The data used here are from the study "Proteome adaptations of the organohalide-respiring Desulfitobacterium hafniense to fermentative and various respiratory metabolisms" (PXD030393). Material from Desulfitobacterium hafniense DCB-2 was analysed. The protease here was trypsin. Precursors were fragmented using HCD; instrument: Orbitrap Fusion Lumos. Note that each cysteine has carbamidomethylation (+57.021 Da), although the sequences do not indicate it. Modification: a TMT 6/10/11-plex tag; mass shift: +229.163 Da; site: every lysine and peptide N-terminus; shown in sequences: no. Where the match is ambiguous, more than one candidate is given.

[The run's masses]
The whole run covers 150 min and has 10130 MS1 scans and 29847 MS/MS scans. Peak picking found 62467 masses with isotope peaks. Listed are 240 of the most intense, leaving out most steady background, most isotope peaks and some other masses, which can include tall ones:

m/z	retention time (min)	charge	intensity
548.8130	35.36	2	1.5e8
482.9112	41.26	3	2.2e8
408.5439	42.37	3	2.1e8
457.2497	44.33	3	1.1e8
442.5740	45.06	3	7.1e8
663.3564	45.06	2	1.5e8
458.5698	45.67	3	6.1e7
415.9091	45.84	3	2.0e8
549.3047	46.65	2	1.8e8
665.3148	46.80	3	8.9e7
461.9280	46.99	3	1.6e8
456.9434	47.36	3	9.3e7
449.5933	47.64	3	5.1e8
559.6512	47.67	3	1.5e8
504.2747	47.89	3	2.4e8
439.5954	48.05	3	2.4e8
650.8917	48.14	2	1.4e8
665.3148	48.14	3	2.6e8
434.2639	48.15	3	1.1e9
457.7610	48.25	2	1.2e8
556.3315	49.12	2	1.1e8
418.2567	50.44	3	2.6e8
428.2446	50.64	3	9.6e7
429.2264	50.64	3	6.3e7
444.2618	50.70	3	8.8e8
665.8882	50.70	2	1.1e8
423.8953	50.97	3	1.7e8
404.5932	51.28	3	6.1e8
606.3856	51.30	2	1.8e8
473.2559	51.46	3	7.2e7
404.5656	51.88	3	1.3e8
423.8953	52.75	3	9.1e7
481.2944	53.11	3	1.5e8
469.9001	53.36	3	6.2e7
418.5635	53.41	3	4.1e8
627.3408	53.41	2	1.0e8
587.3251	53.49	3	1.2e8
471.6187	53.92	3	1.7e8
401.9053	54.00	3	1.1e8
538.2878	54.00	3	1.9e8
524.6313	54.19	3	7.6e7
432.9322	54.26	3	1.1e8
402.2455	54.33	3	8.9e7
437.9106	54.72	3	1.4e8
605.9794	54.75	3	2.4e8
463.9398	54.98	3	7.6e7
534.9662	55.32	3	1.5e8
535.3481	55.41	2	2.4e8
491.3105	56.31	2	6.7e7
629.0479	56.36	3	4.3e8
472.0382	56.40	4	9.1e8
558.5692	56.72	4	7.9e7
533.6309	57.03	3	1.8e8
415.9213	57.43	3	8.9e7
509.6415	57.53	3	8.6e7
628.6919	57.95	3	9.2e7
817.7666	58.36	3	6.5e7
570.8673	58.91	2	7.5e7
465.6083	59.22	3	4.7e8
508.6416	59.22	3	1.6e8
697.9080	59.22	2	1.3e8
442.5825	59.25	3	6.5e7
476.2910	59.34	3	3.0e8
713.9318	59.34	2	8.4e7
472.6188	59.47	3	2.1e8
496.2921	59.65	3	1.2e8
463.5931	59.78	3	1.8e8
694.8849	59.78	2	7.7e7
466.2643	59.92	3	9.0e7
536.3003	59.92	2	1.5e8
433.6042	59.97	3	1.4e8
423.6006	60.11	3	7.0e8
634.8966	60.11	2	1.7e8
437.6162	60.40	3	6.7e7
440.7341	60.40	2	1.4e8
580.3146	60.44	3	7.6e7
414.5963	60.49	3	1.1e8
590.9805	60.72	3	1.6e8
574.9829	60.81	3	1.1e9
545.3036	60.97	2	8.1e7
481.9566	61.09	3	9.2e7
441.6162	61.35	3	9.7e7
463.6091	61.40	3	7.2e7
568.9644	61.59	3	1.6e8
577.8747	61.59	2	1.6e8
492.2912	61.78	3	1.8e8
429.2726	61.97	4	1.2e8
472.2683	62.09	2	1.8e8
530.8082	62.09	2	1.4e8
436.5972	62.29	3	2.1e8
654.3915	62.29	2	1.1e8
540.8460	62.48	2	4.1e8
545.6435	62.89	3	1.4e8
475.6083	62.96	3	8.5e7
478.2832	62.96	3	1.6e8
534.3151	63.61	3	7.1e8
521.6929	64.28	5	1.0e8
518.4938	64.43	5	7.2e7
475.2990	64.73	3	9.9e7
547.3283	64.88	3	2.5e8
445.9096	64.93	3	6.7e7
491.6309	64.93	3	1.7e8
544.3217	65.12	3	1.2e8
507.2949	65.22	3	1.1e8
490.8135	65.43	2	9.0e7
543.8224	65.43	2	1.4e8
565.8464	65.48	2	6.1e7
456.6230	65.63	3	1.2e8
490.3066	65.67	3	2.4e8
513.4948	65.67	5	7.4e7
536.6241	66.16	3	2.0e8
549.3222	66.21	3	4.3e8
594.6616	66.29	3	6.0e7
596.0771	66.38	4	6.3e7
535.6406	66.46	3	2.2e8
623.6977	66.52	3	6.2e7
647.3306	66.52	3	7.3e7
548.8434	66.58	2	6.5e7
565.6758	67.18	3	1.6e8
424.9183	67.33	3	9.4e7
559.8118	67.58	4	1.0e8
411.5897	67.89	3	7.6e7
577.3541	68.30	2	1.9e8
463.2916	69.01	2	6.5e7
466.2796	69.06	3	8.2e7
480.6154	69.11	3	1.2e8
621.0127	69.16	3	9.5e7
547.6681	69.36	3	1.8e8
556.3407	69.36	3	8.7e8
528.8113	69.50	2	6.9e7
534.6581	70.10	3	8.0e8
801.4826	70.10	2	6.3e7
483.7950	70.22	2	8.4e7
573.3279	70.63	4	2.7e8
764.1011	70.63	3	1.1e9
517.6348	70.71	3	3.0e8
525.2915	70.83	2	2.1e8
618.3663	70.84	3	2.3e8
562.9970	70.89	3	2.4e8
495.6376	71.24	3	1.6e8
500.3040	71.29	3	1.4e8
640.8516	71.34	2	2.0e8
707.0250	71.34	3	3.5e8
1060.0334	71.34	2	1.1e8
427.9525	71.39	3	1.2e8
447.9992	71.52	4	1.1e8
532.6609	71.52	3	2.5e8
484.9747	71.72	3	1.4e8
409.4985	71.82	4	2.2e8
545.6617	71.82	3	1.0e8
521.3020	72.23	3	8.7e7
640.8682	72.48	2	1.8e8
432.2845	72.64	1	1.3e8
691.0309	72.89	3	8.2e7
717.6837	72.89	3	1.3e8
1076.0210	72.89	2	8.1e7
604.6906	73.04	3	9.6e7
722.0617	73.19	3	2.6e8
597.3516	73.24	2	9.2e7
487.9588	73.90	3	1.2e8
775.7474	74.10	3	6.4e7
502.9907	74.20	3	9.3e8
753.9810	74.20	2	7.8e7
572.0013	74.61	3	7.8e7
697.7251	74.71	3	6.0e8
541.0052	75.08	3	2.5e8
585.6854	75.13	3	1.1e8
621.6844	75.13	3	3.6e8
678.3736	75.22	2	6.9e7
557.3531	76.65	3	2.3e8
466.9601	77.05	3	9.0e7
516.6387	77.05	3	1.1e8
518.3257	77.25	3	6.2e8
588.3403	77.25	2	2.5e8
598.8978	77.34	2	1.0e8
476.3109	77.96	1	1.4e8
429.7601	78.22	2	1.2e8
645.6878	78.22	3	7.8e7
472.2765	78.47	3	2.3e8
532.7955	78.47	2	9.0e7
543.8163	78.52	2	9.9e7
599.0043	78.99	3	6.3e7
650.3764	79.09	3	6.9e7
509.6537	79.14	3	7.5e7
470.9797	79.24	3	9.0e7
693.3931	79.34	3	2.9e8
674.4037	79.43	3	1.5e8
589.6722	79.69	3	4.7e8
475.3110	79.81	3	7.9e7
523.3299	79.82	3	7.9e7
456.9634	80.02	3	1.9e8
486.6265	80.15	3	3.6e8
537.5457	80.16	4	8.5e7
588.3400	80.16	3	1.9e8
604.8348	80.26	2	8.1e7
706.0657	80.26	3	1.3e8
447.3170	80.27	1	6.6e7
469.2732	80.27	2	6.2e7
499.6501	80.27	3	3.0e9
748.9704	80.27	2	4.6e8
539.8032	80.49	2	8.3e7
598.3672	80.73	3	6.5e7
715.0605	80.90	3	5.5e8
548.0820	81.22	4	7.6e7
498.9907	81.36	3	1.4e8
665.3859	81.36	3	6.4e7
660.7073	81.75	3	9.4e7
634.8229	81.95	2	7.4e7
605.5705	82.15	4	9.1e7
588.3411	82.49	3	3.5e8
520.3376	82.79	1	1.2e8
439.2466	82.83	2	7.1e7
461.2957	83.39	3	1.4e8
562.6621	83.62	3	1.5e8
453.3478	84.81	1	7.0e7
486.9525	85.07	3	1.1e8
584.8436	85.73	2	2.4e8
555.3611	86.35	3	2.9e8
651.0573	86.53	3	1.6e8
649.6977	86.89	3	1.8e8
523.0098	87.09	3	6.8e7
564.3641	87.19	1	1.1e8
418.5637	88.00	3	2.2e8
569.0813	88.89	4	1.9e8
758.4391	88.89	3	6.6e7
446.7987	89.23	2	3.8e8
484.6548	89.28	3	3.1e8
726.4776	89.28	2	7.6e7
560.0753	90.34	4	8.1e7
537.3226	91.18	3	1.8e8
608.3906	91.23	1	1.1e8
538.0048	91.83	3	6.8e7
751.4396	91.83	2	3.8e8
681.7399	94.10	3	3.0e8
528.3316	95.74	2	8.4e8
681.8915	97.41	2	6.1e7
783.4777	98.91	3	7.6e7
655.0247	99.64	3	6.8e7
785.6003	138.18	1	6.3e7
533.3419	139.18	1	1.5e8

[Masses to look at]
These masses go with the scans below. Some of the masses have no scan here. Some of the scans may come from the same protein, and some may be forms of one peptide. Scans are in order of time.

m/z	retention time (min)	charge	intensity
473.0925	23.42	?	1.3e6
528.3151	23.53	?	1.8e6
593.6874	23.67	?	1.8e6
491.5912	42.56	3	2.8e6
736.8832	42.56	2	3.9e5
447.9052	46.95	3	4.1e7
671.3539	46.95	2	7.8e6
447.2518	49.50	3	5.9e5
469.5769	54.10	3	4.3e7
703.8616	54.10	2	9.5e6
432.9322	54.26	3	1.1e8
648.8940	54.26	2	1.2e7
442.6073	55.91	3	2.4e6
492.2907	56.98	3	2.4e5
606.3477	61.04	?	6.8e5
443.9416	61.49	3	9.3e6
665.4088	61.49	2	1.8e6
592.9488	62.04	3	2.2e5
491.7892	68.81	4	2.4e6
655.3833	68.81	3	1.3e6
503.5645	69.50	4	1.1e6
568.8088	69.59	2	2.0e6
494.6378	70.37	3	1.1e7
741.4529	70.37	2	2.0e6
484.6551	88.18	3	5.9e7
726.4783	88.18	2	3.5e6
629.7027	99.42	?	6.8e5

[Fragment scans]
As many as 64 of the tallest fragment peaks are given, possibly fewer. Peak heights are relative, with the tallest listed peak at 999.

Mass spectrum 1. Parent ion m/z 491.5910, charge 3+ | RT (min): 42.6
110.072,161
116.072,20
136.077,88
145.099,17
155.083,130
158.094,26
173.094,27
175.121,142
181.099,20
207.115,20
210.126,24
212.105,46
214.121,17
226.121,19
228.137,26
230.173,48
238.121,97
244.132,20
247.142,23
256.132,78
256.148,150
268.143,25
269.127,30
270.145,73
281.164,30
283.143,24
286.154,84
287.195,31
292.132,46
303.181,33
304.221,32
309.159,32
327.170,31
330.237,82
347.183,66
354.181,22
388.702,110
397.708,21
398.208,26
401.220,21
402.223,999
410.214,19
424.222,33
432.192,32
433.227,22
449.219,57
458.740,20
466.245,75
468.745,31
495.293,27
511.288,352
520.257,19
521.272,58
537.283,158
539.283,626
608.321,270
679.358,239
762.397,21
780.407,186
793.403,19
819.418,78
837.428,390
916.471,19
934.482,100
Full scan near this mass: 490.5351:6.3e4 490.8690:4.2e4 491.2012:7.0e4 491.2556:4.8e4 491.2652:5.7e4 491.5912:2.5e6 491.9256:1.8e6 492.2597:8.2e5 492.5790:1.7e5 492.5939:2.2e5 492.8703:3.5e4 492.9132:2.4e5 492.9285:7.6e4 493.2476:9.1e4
Best candidate: GDHPGTAAAYQR, 0.99
From: aminodeoxychorismate synthase (Dhaf_4443, B8FVP6)
Identified fragments:
- b2, 402.223
- b3, 539.283
- y8, 837.428
- a3, 511.288
- y5, 608.321
- y6, 679.358
- y7, 780.407
- imm(H), 110.072
- y4, 537.283
- y1, 175.121
- int PG, 155.083
- b6-H2O++, 388.702
- y9, 934.482
- int PGT-H2O, 238.121
- imm(Y), 136.077
- y2-NH3, 286.154
- y8-H2O, 819.418
- int PGT, 256.132
- y3, 466.245
- b3++, 270.145
- b5++, 347.183
- b3-H2O, 521.272
- y3-NH3, 449.219
- tag ion, 230.173
- int YQ, 292.132
- y2, 303.181
- b7-H2O++, 424.222
- b1, 287.195
- b8++, 468.745
- int PGTA, 327.170
- int TA, 173.094
- y1-NH3, 158.094
- int PGTAA, 398.208
- b7++, 433.227
- b6++, 397.708
- y7-H2O, 762.397
- int TAA, 244.132
- y9-H2O++, 458.740
- y8-H2O++, 410.214
- y4-NH3, 520.257
- int TAA-H2O, 226.121
- y9-H2O, 916.471
- int AAA, 214.121
- int TA-CO, 145.099

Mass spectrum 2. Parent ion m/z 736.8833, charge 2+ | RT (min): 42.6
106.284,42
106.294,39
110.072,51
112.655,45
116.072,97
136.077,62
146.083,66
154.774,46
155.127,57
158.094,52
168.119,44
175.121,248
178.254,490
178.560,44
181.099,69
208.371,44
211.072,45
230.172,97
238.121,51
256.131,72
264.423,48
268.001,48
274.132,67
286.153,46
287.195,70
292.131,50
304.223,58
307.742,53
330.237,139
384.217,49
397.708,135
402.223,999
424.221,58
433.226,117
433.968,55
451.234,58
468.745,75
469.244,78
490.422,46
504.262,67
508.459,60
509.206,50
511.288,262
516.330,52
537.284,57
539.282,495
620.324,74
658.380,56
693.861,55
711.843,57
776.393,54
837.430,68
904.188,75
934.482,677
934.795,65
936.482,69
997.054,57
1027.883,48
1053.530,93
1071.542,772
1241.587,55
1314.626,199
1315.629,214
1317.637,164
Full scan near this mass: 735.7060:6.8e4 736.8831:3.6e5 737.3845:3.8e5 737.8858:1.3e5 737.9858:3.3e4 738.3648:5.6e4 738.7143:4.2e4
The same neutral mass as scan 1, at another charge and at about the same time. Shared peaks include scan 1's b3, b6++, b7++, b8++, y1, y4, y8 and y9.
Best candidate: GDHPGTAAAYQR, 0.99
From: aminodeoxychorismate synthase (Dhaf_4443, B8FVP6)
Identified fragments:
- b2, 402.223
- y10, 1071.542
- y9, 934.482
- b3, 539.282
- a3, 511.288
- y1, 175.121
- b6++, 397.708
- b7++, 433.226
- tag ion, 230.172
- y10-H2O, 1053.530
- int PGTAAA, 469.244
- b8++, 468.745
- int PGT, 256.131
- b1, 287.195
- b8, 936.482
- y8, 837.430
- b9++, 504.262
- imm(Y), 136.077
- b7-H2O++, 424.221
- y4, 537.284
- b6-H2O, 776.393
- y1-NH3, 158.094
- imm(H), 110.072
- int PGT-H2O, 238.121
- int YQ, 292.131
- y2-NH3, 286.153

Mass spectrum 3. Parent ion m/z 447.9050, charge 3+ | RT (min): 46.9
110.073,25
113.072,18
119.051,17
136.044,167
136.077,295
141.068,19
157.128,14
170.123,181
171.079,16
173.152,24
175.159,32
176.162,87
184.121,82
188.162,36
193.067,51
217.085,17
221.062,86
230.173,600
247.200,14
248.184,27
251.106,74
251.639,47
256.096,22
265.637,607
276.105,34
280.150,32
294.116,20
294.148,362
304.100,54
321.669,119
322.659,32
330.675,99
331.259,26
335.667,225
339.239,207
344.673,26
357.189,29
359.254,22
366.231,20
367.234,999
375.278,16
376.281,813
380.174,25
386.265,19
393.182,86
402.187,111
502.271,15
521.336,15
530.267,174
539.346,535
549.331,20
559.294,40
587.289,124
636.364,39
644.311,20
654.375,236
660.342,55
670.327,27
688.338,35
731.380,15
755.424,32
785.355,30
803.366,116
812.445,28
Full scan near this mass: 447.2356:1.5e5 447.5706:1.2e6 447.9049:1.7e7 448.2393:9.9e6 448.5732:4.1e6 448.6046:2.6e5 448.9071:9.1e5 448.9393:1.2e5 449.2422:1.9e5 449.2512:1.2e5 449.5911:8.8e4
Best candidate: HM(diox)GTDYK, 0.90
From: Chaperone protein DnaK (dnaK, B8FUN4)
Identified fragments:
- b1, 367.234
- y1, 376.281
- b2++, 265.637
- tag ion, 230.173
- y2, 539.346
- b3++, 294.148
- imm(Y), 136.077
- y3, 654.375
- b4-H2O++, 335.667
- a1, 339.239
- b2, 530.267
- b3, 587.289
- b5, 803.366
- b5++, 402.187
- int M(diox)G, 221.062
- b5-H2O++, 393.182
- b1++, 184.121
- a4, 660.342
- int M(diox)G-CO, 193.067
- a3, 559.294
- y3-H2O, 636.364
- b4, 688.338
- y4, 755.424
- b5-H2O, 785.355
- y5, 812.445
- b4-H2O, 670.327
- b4++, 344.673
- imm(H), 110.073
- y1-NH3, 359.254
- int TD, 217.085
- a2, 502.271
- y2-H2O, 521.336

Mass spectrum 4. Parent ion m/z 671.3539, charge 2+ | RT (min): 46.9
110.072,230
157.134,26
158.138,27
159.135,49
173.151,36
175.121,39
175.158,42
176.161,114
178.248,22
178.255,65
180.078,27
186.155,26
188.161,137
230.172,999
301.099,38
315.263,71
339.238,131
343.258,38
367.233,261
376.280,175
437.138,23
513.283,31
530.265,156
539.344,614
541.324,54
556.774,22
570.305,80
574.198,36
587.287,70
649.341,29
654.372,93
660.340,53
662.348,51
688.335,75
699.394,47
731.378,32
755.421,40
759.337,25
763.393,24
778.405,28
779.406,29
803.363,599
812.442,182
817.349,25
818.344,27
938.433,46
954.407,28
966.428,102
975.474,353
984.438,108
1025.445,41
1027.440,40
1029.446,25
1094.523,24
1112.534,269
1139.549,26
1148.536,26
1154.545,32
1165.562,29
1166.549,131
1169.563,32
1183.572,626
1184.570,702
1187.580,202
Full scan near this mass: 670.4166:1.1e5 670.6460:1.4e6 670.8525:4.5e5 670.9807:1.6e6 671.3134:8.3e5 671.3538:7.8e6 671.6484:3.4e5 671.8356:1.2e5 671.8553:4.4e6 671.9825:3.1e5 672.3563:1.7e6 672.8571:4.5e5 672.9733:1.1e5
Same neutral mass as scan 3, at another charge and at about the same time. The peaks in common include scan 3's b3, b4, b5, y1, y2, y3, y4 and y5.
Best candidate: HM(diox)GTDYK, 0.90
From: Chaperone protein DnaK (dnaK, B8FUN4)
Identified fragments:
- tag ion, 230.172
- y2, 539.344
- b5, 803.363
- y6, 975.474
- b1, 367.233
- imm(H), 110.072
- y5, 812.442
- y1, 376.280
- b2, 530.265
- a1, 339.238
- b6, 966.428
- y3, 654.372
- b4, 688.335
- b3, 587.287
- a4, 660.340
- precursor-H2O++, 662.348
- a6, 938.433
- y4, 755.421
- int M(diox)GTD, 437.138

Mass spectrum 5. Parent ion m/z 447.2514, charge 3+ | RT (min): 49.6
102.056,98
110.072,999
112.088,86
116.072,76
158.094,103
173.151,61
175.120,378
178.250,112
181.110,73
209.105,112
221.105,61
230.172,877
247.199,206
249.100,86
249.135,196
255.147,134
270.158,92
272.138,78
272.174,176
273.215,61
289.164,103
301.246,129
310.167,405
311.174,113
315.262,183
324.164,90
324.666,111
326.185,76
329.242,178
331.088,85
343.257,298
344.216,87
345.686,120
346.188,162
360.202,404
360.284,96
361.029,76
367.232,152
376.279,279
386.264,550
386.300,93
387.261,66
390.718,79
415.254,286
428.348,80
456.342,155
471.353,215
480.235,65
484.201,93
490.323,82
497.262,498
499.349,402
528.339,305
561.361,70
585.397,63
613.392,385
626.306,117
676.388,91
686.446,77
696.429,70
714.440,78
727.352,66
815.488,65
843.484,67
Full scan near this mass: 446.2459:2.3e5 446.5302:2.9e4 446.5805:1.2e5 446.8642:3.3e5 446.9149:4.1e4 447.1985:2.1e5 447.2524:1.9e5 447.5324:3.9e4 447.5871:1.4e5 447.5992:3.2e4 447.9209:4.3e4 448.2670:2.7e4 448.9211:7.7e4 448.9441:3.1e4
Best candidate: VGLNTEHANR, 0.99
From: Oligopeptide/dipeptide ABC transporter, ATPase subunit (Dhaf_3017, B8FZX9)
Identified fragments:
- imm(H), 110.072
- tag ion, 230.172
- b2, 386.264
- y4, 497.262
- y3, 360.202
- b3, 499.349
- b4, 613.392
- y1, 175.120
- a3, 471.353
- y4++, 249.135
- b1, 329.242
- a1, 301.246
- y5, 626.306
- int HA, 209.105
- y2, 289.164
- y1-NH3, 158.094
- imm(E), 102.056
- imm(R-NH3), 112.088
- b5, 714.440
- y2-NH3, 272.138
- a5, 686.446
- int HA-CO, 181.110
- b5-H2O, 696.429
- b6, 843.484
- y6, 727.352
- y4-NH3, 480.235
- a6, 815.488
- a4, 585.397

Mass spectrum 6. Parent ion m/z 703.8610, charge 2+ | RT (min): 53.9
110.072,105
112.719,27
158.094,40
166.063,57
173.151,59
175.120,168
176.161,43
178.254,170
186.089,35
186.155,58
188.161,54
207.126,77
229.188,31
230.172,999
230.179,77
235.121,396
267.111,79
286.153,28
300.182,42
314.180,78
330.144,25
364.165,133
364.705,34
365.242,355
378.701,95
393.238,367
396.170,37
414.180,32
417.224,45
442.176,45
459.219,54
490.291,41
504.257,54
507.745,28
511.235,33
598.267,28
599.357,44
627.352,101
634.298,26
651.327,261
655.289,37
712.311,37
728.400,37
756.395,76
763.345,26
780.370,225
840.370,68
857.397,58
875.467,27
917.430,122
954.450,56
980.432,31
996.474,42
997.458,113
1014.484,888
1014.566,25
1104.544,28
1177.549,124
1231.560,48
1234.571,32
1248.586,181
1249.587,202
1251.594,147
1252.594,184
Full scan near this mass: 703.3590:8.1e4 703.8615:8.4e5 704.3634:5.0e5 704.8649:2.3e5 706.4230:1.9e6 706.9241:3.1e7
Best candidate: YPHEFSGGQR, 0.99
From: Oligopeptide/dipeptide ABC transporter, ATPase subunit (Dhaf_3017, B8FZX9)
Identified fragments:
- tag ion, 230.172
- y9, 1014.484
- int PH, 235.121
- b1, 393.238
- a1, 365.242
- y6, 651.327
- y7, 780.370
- y1, 175.120
- int PHE, 364.165
- y8, 917.430
- y9-NH3, 997.458
- imm(H), 110.072
- b3, 627.352
- int HE, 267.111
- int PH-CO, 207.126
- b4, 756.395
- y8++, 459.219
- y5, 504.257
- y4, 417.224
- a3, 599.357
- y9-H2O, 996.474
- b2, 490.291
- y1-NH3, 158.094
- int PHEFSG, 655.289
- a4, 728.400
- int HEF-H2O, 396.170
- int GQ, 186.089
- int PHEF, 511.235
- int HEF, 414.180
- int PHEFS, 598.267
- y2-NH3, 286.153
- y9++, 507.745
- b8, 1104.544
- y7-NH3, 763.345
- y6-NH3, 634.298
- int SGGQ, 330.144

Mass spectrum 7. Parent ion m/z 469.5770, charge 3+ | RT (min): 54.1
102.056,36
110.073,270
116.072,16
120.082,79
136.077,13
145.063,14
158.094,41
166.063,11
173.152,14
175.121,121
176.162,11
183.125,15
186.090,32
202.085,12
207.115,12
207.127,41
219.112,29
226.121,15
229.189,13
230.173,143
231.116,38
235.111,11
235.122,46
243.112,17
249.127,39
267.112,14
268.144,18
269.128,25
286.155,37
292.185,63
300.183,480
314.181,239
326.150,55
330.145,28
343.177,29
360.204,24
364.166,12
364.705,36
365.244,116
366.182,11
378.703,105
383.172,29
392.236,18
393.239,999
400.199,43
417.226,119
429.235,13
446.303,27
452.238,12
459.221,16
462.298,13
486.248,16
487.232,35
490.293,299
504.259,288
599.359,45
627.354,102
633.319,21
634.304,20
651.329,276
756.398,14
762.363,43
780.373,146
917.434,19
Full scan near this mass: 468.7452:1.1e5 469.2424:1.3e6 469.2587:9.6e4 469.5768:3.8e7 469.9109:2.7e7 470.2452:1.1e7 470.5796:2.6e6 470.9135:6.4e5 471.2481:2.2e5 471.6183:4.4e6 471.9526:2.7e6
Same neutral mass as scan 6, at another charge and at about the same time. Recurring here: scan 6's b4, y1, y4, y5, y6, y7, y8 and y8++.
Best candidate: YPHEFSGGQR, 0.99
From: Oligopeptide/dipeptide ABC transporter, ATPase subunit (Dhaf_3017, B8FZX9)
Identified fragments:
- b1, 393.239
- b2, 490.293
- y5, 504.259
- y6, 651.329
- imm(H), 110.073
- b3++, 314.181
- y7, 780.373
- tag ion, 230.173
- y1, 175.121
- y4, 417.226
- a1, 365.244
- b4++, 378.703
- b3, 627.354
- imm(F), 120.082
- int PH, 235.122
- a3, 599.359
- y7-H2O, 762.363
- y4-NH3, 400.199
- y1-NH3, 158.094
- int PH-CO, 207.127
- y2-NH3, 286.155
- imm(E), 102.056
- y5-NH3, 487.232
- int GQ, 186.090
- y3-NH3, 343.177
- int SGGQ, 330.145
- y3, 360.204
- y6-H2O, 633.319
- y6-NH3, 634.304
- y8, 917.434
- int GGQ, 243.112
- y5-H2O, 486.248
- y8++, 459.221
- int HE, 267.112
- int SG, 145.063
- b4, 756.398
- a2, 462.298
- imm(Y), 136.077
- int SGG, 202.085
- int FS-CO, 207.115
- b5++, 452.238
- int PHE, 364.166
- int FS, 235.111

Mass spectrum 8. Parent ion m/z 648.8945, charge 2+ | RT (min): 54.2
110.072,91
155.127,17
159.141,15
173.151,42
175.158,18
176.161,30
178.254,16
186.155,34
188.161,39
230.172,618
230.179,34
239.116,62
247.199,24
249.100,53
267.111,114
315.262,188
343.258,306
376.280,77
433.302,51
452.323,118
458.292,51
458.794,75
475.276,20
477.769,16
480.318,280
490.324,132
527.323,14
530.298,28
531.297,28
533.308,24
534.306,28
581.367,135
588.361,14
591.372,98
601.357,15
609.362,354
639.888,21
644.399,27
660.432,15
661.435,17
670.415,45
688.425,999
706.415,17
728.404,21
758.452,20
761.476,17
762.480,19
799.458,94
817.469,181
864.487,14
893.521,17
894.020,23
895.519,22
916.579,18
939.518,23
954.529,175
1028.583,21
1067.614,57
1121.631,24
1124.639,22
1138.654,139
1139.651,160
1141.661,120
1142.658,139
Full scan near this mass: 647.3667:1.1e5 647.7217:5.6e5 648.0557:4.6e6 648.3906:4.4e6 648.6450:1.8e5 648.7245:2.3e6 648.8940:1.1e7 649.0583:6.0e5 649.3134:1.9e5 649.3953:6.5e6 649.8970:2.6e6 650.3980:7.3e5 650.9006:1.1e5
Best candidate: LHEPTGGK, 0.99
From: Oligopeptide/dipeptide ABC transporter, ATPase subunit (Dhaf_3017, B8FZX9)
Identified fragments:
- y5, 688.425
- tag ion, 230.172
- b3, 609.362
- b1, 343.258
- b2, 480.318
- a1, 315.262
- y6, 817.469
- y7, 954.529
- a3, 581.367
- y3, 490.324
- a2, 452.323
- int HE, 267.111
- y4, 591.372
- y6-H2O, 799.458
- imm(H), 110.072
- y1, 376.280
- int HE-CO, 239.116
- int HE-H2O, 249.100
- y2, 433.302
- y5-H2O, 670.415
- precursor-H2O++, 639.888
- b4, 706.415
- y7++, 477.769
- b6, 864.487

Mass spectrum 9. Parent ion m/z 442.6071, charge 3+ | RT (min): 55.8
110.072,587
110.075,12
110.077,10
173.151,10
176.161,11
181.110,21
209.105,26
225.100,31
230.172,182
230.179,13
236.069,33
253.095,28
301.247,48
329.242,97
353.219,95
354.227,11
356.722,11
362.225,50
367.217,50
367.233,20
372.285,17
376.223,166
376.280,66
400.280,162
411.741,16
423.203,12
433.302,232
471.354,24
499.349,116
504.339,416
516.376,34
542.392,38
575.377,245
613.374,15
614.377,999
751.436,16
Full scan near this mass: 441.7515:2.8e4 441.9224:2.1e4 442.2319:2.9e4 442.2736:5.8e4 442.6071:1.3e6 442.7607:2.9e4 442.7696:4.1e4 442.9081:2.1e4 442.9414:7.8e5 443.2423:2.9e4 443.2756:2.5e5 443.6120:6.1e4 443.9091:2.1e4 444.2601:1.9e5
Best candidate: VAVN(deam)HAAGK, 0.99
From: 3-dehydroquinate synthase (aroB, B8FQ90)
Identified fragments:
- b4, 614.377
- imm(H), 110.072
- y3, 504.339
- y4, 575.377
- y2, 433.302
- tag ion, 230.172
- b5++, 376.223
- b2, 400.280
- b3, 499.349
- b1, 329.242
- y1, 376.280
- b5-H2O++, 367.217
- a1, 301.247
- int N(deam)H-CO, 225.100
- int N(deam)H, 253.095
- int HA, 209.105
- a3, 471.354
- int HA-CO, 181.110
- a2, 372.285
- b5, 751.436
- b6++, 411.741
- int AVN(deam)H, 423.203
- y5++, 356.722

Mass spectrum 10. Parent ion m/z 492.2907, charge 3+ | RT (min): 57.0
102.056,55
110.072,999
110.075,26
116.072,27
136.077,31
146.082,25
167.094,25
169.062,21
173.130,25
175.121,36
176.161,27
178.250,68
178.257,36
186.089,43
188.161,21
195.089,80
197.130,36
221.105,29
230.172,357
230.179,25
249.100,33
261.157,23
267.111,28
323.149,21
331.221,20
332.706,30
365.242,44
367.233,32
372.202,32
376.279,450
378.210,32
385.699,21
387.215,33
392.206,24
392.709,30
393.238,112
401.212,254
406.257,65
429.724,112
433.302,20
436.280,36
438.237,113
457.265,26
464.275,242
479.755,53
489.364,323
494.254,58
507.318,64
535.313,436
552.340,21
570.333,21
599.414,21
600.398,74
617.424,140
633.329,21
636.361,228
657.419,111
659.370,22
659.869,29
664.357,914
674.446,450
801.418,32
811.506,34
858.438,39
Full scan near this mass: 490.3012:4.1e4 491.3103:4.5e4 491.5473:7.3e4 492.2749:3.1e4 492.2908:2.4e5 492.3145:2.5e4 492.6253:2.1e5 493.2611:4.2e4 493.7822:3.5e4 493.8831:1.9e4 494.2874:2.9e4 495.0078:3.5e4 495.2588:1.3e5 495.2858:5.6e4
Best candidate: YAAEHGQLK, 0.99
From: histidine kinase (Dhaf_2302, B8FT99)
Identified fragments:
- imm(H), 110.072
- b4, 664.357
- y1, 376.279
- y4, 674.446
- b3, 535.313
- tag ion, 230.172
- y2, 489.364
- b5++, 401.212
- b2, 464.275
- a4, 636.361
- y3, 617.424
- b1, 393.238
- b6++, 429.724
- y4-NH3, 657.419
- int HG, 195.089
- y3-NH3, 600.398
- y5++, 406.257
- a3, 507.318
- imm(E), 102.056
- a1, 365.242
- int GQ, 186.089
- b6, 858.438
- a2, 436.280
- y5, 811.506
- int EH-H2O, 249.100
- b5, 801.418
- imm(Y), 136.077
- int EH, 267.111
- int HG-CO, 167.094
- b5-H2O++, 392.206
- int HGQ, 323.149
- y3-H2O, 599.414

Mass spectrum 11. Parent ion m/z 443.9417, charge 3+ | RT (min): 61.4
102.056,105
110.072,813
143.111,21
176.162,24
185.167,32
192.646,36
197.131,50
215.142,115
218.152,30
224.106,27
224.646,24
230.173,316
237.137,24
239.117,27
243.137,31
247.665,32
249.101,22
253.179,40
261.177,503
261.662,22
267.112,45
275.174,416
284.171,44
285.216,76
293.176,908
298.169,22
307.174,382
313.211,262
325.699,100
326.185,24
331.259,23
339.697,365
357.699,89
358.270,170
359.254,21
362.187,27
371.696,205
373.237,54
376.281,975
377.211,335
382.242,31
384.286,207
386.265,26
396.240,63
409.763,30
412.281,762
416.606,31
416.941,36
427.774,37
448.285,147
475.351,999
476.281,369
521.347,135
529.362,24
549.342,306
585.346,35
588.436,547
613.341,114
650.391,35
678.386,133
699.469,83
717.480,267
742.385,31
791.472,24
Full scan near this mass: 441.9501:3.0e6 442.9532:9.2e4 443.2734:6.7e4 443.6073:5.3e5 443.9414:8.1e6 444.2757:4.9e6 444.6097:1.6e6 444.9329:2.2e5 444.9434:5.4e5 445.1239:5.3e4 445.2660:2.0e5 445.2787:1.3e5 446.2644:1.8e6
Best candidate: M(ox)VHELVK, 0.99
From: 4Fe-4S ferredoxin iron-sulfur binding domain protein (Dhaf_1983, B8FRA8)
Identified fragments:
- y2, 475.351
- y1, 376.281
- imm(H), 110.072
- b2-CH4SO, 412.281
- y3, 588.436
- b3++, 307.174
- b2, 476.281
- b1, 377.211
- tag ion, 230.173
- b3-CH4SO, 549.342
- y4, 717.480
- b4++, 371.696
- y1-H2O, 358.270
- a2, 448.285
- b4-CH4SO, 678.386
- int EL-CO, 215.142
- b3, 613.341
- imm(E), 102.056
- y4-H2O, 699.469
- int HE, 267.112
- y5++, 427.774
- a3, 585.346
- b4, 742.385
- int EL, 243.137
- int HE-CO, 239.117
- b5-CH4SO, 791.472
- int VH, 237.137
- int HE-H2O, 249.101
- b3-H2O++, 298.169
- y1-NH3, 359.254

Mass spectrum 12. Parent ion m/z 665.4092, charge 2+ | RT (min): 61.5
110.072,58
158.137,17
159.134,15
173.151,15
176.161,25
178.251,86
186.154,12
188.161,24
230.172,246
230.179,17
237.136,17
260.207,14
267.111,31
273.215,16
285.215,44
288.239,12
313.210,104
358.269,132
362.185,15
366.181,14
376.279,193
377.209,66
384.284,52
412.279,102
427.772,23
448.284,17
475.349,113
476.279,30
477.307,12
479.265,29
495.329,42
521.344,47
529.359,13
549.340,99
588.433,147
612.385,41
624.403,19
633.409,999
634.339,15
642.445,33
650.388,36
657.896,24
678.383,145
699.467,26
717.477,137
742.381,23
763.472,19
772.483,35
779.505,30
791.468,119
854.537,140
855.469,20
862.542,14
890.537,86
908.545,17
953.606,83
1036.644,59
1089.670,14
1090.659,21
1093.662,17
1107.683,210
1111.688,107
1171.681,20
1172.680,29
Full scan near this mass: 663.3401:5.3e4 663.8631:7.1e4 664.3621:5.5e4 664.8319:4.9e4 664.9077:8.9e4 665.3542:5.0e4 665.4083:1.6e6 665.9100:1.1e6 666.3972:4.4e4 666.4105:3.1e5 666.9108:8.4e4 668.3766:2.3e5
The same neutral mass as scan 11, at another charge and at about the same time. The peaks in common include scan 11's b1, b2, b4, y1, y2, y3, y4 and y5++.
Best candidate: M(ox)VHELVK, 0.99
From: 4Fe-4S ferredoxin iron-sulfur binding domain protein (Dhaf_1983, B8FRA8)
Identified fragments:
- precursor-CH4SO++, 633.409
- tag ion, 230.172
- y1, 376.279
- y3, 588.433
- b4-CH4SO, 678.383
- y5, 854.537
- y4, 717.477
- y1-H2O, 358.269
- b5-CH4SO, 791.468
- y2, 475.349
- b2-CH4SO, 412.279
- b3-CH4SO, 549.340
- b6-CH4SO, 890.537
- y6, 953.606
- b1, 377.209
- imm(H), 110.072
- b2, 476.279
- int VHEL, 479.265
- y4-H2O, 699.467
- b4, 742.381
- y5++, 427.772
- b5, 855.469
- a2, 448.284
- int VHE, 366.181
- y6++, 477.307

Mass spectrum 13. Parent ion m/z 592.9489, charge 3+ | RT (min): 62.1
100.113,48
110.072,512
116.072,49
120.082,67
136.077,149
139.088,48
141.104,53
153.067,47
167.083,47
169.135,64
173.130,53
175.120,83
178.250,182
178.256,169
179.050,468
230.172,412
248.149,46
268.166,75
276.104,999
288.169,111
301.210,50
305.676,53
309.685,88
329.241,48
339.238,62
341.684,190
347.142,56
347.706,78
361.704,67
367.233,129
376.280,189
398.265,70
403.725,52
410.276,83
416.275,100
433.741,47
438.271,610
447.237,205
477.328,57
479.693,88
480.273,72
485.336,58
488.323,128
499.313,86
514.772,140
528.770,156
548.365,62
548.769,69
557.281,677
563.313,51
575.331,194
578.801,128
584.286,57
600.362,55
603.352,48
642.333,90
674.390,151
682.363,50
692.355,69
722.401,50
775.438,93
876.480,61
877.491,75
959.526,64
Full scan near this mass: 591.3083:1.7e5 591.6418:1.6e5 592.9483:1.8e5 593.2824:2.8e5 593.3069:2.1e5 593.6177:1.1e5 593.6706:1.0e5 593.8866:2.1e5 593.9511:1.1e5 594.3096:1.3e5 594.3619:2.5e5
Best candidate: AHHFGNYGAVM(ox)APC, 0.99
From: Reductive dehalogenase (Dhaf_0689, B8FVW7)
Identified fragments:
- y2, 276.104
- b8++, 557.281
- b2, 438.271
- imm(H), 110.072
- y1, 179.050
- tag ion, 230.172
- b6++, 447.237
- b3, 575.331
- b7++, 528.770
- imm(Y), 136.077
- b3++, 288.169
- b10++, 642.333
- a2, 410.276
- b8-NH3++, 548.769
- b4++, 361.704
- imm(F), 120.082
- b9-NH3++, 584.286
- y3, 347.142
- b1, 301.210
- b4, 722.401

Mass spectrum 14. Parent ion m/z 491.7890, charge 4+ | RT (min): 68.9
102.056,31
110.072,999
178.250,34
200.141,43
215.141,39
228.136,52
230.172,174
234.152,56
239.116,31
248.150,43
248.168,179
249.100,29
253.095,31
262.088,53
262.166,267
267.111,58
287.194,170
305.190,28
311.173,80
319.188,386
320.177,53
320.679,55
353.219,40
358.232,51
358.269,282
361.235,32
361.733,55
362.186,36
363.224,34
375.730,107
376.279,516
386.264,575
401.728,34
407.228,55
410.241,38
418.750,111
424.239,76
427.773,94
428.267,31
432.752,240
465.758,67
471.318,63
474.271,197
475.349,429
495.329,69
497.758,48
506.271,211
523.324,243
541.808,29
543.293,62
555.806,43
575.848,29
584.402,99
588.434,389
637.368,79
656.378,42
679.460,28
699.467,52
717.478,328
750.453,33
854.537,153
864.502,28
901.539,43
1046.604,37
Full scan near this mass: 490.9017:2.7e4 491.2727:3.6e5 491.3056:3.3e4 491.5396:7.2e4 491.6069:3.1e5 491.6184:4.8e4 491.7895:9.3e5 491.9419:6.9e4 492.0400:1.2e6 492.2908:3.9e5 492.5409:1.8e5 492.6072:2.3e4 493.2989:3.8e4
Compared with scan 12, this peptide measures about 634.32 Da heavier. Shared peaks include that scan's y1, y2, y3, y4, y5 and y5++.
Best candidate: GVHNLNM(ox)VHELVK, 0.99
From: 4Fe-4S ferredoxin iron-sulfur binding domain protein (Dhaf_1983, B8FRA8)
Identified fragments:
- imm(H), 110.072
- b2, 386.264
- y1, 376.279
- y2, 475.349
- y3, 588.434
- b4++, 319.188
- y4, 717.478
- a2, 358.269
- b3++, 262.166
- b3, 523.324
- b6++, 432.752
- b7++, 506.271
- tag ion, 230.172
- b1, 287.194
- y5, 854.537
- b5++, 375.730
- y5++, 427.773
- b4, 637.368
- b6-NH3++, 424.239
- a3, 495.329
- int HE, 267.111
- int NM(ox), 262.088
- int NL, 228.136
- y4-H2O, 699.467
- b7-NH3++, 497.758
- int NL-CO, 200.141
- b8++, 555.806
- b8-CH4SO, 1046.604
- b5, 750.453
- int HE-CO, 239.116
- imm(E), 102.056
- int HE-H2O, 249.100
- b6, 864.502

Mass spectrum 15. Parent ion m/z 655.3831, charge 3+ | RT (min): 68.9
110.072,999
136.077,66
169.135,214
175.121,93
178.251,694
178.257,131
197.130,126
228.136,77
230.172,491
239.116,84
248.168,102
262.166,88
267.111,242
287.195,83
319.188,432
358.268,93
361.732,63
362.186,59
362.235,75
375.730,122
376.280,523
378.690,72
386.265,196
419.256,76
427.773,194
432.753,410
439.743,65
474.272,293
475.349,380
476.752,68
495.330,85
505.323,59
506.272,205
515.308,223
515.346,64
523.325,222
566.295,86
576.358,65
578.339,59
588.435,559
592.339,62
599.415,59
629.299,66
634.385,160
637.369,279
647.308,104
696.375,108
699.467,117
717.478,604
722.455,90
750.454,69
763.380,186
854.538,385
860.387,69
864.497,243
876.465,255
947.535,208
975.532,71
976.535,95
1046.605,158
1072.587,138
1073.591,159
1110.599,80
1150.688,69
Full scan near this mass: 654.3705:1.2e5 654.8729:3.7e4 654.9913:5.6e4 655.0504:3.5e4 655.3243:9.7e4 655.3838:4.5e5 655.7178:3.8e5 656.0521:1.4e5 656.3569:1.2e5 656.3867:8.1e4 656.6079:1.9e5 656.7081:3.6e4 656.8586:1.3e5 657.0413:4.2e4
Same neutral mass as scan 14, at another charge and at about the same time. Recurring here: that scan's b6++, b7++, y1, y2, y3, y4, y5 and y5++.
Best candidate: GVHNLNM(ox)VHELVK, 0.99
From: 4Fe-4S ferredoxin iron-sulfur binding domain protein (Dhaf_1983, B8FRA8)
Identified fragments:
- imm(H), 110.072
- y4, 717.478
- y3, 588.435
- y1, 376.280
- tag ion, 230.172
- b4++, 319.188
- b6++, 432.753
- y5, 854.538
- y2, 475.349
- b4, 637.369
- b6, 864.497
- int HE, 267.111
- b3, 523.325
- b7-CH4SO, 947.535
- b7++, 506.272
- b2, 386.265
- y5++, 427.773
- b8-CH4SO, 1046.605
- b5++, 375.730
- y4-H2O, 699.467
- a2, 358.268
- a5, 722.455
- b3++, 262.166
- a3, 495.330
- int HE-CO, 239.116
- b1, 287.195
- b8, 1110.599
- int NL, 228.136
- y5-NH3++, 419.256
- b5, 750.454
- y8-CH4SO, 1150.688

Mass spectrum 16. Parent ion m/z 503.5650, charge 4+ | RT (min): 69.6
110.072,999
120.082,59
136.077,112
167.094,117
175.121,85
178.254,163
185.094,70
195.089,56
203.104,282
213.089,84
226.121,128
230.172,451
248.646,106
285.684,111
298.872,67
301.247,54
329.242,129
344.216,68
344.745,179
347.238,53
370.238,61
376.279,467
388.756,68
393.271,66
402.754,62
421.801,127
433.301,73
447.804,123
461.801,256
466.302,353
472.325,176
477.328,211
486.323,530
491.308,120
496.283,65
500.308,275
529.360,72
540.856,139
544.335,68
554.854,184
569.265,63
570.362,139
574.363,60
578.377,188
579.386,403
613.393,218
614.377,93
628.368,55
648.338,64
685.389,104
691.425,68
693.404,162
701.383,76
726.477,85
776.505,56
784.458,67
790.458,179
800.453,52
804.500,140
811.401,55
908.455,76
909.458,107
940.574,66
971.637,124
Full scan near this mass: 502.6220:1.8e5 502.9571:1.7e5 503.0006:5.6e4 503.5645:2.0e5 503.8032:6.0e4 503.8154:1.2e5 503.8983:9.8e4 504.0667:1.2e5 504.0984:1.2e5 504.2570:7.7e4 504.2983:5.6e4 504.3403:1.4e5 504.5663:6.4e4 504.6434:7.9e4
Best candidate: KALAEHLPDTTK, 0.99
From: ABC transporter related (Dhaf_2245, B8FSR5)
Identified fragments:
- imm(H), 110.072
- b5++, 486.323
- y1, 376.279
- tag ion, 230.172
- y2, 477.328
- y3, 578.377
- b6++, 554.854
- y5, 790.458
- y4, 693.404
- b4++, 421.801
- b5, 971.637
- b6+++, 370.238

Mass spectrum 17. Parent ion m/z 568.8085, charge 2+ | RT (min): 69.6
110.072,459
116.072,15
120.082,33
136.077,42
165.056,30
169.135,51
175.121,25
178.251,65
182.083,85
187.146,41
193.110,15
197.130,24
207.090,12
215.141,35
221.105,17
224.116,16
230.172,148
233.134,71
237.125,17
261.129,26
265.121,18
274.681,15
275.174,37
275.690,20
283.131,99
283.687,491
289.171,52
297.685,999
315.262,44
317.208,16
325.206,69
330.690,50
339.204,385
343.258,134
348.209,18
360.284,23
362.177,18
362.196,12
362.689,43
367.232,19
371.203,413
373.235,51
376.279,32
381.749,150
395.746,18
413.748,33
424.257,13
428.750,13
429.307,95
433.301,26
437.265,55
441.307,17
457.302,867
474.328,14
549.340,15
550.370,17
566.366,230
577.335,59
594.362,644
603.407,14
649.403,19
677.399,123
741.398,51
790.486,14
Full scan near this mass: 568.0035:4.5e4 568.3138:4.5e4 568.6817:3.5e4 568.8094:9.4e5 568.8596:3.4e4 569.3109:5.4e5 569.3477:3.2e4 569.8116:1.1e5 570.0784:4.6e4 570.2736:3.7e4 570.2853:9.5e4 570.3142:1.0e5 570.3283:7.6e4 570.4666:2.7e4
Best candidate: LNHM(ox)ITY, 0.99
From: Transcriptional regulator, GntR family (Dhaf_1564, B8FP89)
Identified fragments:
- b2, 457.302
- b3, 594.362
- imm(H), 110.072
- b4++, 371.203
- a3, 566.366
- tag ion, 230.172
- b1, 343.258
- b4-CH4SO, 677.399
- y2, 283.131
- a2, 429.307
- y1, 182.083
- int M(ox)I-CO, 233.134
- b3-NH3, 577.335
- b4, 741.398
- a1, 315.262
- b4-NH3++, 362.689
- imm(Y), 136.077
- int IT-CO, 187.146
- int IT, 215.141
- int M(ox)I, 261.129
- int IT-H2O, 197.130
- int M(ox)IT, 362.177
- y2-H2O, 265.121
- b5-CH4SO, 790.486
- b4-H2O++, 362.196

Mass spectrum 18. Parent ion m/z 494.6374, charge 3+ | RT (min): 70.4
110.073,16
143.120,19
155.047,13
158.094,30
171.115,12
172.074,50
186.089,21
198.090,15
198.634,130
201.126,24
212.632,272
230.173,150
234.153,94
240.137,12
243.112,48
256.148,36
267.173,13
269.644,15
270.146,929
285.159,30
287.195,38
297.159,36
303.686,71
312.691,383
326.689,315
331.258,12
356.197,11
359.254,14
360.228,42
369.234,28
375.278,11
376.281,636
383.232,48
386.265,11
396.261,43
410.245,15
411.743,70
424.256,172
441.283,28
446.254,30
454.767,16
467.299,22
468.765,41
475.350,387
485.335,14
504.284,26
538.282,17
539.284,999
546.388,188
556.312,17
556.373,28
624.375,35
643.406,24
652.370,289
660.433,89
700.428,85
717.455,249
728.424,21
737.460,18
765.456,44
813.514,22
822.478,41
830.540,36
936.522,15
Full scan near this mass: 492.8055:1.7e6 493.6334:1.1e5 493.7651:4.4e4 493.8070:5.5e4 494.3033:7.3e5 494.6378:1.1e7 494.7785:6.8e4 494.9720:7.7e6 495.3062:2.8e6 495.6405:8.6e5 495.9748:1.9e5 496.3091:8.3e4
Best candidate: GHDLLGNAVK, 0.99
From: aminodeoxychorismate synthase (Dhaf_4443, B8FVP6)
Identified fragments:
- b3, 539.284
- b3++, 270.146
- y1, 376.281
- y2, 475.350
- b4++, 326.689
- b4, 652.370
- b2++, 212.632
- y5, 717.455
- y3, 546.388
- b2, 424.256
- tag ion, 230.173
- y4, 660.433
- y5-NH3, 700.428
- b6++, 411.743
- int GN, 172.074
- int GNA, 243.112
- b5++, 383.232
- b5, 765.456
- a2, 396.261
- b7++, 468.765
- b6, 822.478
- b1, 287.195
- y6, 830.540
- a4, 624.375
- int LGN, 285.159
- int NA-CO, 158.094
- b8++, 504.284
- y4-NH3, 643.406
- y6-NH3, 813.514
- int NA, 186.089
- int LG-CO, 143.120
- a5, 737.460
- imm(H), 110.073
- b7, 936.522
- y1-NH3, 359.254
- int LG, 171.115
- int LGNA, 356.197

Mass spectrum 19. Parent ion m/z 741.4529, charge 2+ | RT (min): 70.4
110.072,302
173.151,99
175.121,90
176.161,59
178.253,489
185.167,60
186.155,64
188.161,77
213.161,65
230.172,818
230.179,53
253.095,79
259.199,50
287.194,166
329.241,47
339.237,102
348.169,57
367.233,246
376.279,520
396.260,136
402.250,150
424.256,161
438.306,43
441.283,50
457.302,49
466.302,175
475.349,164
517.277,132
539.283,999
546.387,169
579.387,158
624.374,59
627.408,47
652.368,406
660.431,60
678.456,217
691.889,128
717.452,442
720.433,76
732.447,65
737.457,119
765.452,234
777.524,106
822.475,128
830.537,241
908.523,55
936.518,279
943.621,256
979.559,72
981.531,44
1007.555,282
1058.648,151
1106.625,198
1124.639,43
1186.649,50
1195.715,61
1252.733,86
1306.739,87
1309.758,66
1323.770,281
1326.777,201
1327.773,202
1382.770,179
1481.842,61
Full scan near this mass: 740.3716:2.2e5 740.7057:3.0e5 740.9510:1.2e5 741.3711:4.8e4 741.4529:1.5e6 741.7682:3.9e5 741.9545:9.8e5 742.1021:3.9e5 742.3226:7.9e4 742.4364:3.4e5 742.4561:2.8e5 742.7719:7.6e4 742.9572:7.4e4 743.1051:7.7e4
Same neutral mass as scan 18, at another charge and at about the same time. Recurring here: that scan's b6, b7, y1, y2, y3, y4, y5 and y6.
Best candidate: GHDLLGNAVK, 0.99
From: aminodeoxychorismate synthase (Dhaf_4443, B8FVP6)
Identified fragments:
- b3, 539.283
- tag ion, 230.172
- y1, 376.279
- y5, 717.452
- b4, 652.368
- imm(H), 110.072
- b8, 1007.555
- b7, 936.518
- y7, 943.621
- y6, 830.537
- b5, 765.452
- b9, 1106.625
- y3, 546.387
- b1, 287.194
- y2, 475.349
- b2, 424.256
- y8, 1058.648
- a2, 396.260
- b6, 822.475
- a5, 737.457
- int HD, 253.095
- a8, 979.559
- precursor-H2O++, 732.447
- y9, 1195.715
- y4, 660.431
- a4, 624.374
- a7, 908.523
- a1, 259.199

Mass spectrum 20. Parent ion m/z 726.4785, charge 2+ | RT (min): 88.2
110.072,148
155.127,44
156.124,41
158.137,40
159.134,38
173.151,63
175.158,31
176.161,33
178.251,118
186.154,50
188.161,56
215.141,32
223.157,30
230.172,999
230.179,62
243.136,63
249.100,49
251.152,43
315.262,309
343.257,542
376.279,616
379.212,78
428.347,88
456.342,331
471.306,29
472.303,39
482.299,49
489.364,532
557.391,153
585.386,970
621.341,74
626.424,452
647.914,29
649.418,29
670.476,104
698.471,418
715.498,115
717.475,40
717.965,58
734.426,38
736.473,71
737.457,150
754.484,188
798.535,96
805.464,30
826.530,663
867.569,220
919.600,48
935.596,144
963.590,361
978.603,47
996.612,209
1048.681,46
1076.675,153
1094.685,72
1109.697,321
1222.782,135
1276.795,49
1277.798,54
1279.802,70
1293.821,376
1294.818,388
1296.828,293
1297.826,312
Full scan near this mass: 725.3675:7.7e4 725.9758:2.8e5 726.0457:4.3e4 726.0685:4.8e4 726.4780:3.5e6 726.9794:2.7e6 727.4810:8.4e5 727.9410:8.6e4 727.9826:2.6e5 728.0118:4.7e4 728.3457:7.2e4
Best candidate: LLEIQHLK, 0.99
From: Oligopeptide/dipeptide ABC transporter, ATPase subunit (Dhaf_3017, B8FZX9)
Identified fragments:
- tag ion, 230.172
- b3, 585.386
- b5, 826.530
- y1, 376.279
- b1, 343.257
- y2, 489.364
- y3, 626.424
- b4, 698.471
- b6, 963.590
- b2, 456.342
- y7, 1109.697
- a1, 315.262
- y5, 867.569
- y6, 996.612
- y4, 754.484
- b7, 1076.675
- a3, 557.391
- y4-NH3, 737.457
- imm(H), 110.072
- a6, 935.596
- a4, 670.476
- a5, 798.535
- a2, 428.347
- int IQH, 379.212
- y4-H2O, 736.473
- int LE, 243.136
- precursor-NH3++, 717.965
- b6++, 482.299
- y6-H2O, 978.603
- a7, 1048.681
- int HL, 251.152
- precursor-H2O++, 717.475
- int LE-CO, 215.141
- int HL-CO, 223.157

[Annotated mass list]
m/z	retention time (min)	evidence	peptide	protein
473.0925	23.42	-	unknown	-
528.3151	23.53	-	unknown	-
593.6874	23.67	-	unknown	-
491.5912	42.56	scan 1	GDHPGTAAAYQR	aminodeoxychorismate synthase (B8FVP6)
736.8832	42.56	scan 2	GDHPGTAAAYQR	aminodeoxychorismate synthase (B8FVP6)
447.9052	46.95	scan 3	HM(diox)GTDYK	dnaK
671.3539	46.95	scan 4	HM(diox)GTDYK	dnaK
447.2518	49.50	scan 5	VGLNTEHANR	Oligopeptide/dipeptide ABC transporter, ATPase subunit (B8FZX9)
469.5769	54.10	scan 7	YPHEFSGGQR	Oligopeptide/dipeptide ABC transporter, ATPase subunit (B8FZX9)
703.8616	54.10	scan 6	YPHEFSGGQR	Oligopeptide/dipeptide ABC transporter, ATPase subunit (B8FZX9)
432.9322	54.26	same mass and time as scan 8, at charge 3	LHEPTGGK	Oligopeptide/dipeptide ABC transporter, ATPase subunit (B8FZX9)
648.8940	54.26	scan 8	LHEPTGGK	Oligopeptide/dipeptide ABC transporter, ATPase subunit (B8FZX9)
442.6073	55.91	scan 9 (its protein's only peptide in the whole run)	VAVN(deam)HAAGK	aroB (rests on one peptide)
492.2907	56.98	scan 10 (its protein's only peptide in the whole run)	YAAEHGQLK	histidine kinase (B8FT99) (rests on one peptide)
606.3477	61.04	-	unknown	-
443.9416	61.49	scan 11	M(ox)VHELVK	4Fe-4S ferredoxin iron-sulfur binding domain protein (B8FRA8)
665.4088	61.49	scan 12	M(ox)VHELVK	4Fe-4S ferredoxin iron-sulfur binding domain protein (B8FRA8)
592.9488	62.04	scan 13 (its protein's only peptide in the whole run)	AHHFGNYGAVM(ox)APC	Reductive dehalogenase (B8FVW7) (rests on one peptide)
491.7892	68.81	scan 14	GVHNLNM(ox)VHELVK	4Fe-4S ferredoxin iron-sulfur binding domain protein (B8FRA8)
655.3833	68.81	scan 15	GVHNLNM(ox)VHELVK	4Fe-4S ferredoxin iron-sulfur binding domain protein (B8FRA8)
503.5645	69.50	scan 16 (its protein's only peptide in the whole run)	KALAEHLPDTTK	ABC transporter related (B8FSR5) (rests on one peptide)
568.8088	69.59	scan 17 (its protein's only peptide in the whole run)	LNHM(ox)ITY	Transcriptional regulator, GntR family (B8FP89) (rests on one peptide)
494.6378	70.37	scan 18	GHDLLGNAVK	aminodeoxychorismate synthase (B8FVP6)
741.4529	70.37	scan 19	GHDLLGNAVK	aminodeoxychorismate synthase (B8FVP6)
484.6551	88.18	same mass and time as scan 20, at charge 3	LLEIQHLK	Oligopeptide/dipeptide ABC transporter, ATPase subunit (B8FZX9)
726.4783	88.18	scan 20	LLEIQHLK	Oligopeptide/dipeptide ABC transporter, ATPase subunit (B8FZX9)
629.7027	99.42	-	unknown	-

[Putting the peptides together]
- Scans 1, 2, 18 and 19: 2 peptides of aminodeoxychorismate synthase (Dhaf_4443, B8FVP6). These scans cover residues 177-186 and 404-415 of its 721 residues.
- Scans 5, 6, 7, 8 and 20: 4 peptides of Oligopeptide/dipeptide ABC transporter, ATPase subunit (Dhaf_3017, B8FZX9). These scans cover residues 7-14, 66-73 and 141-160 of its 326 residues.
- Scans 11, 12, 14 and 15: 2 peptides of 4Fe-4S ferredoxin iron-sulfur binding domain protein (Dhaf_1983, B8FRA8). These scans cover residues 198-210 of its 291 residues.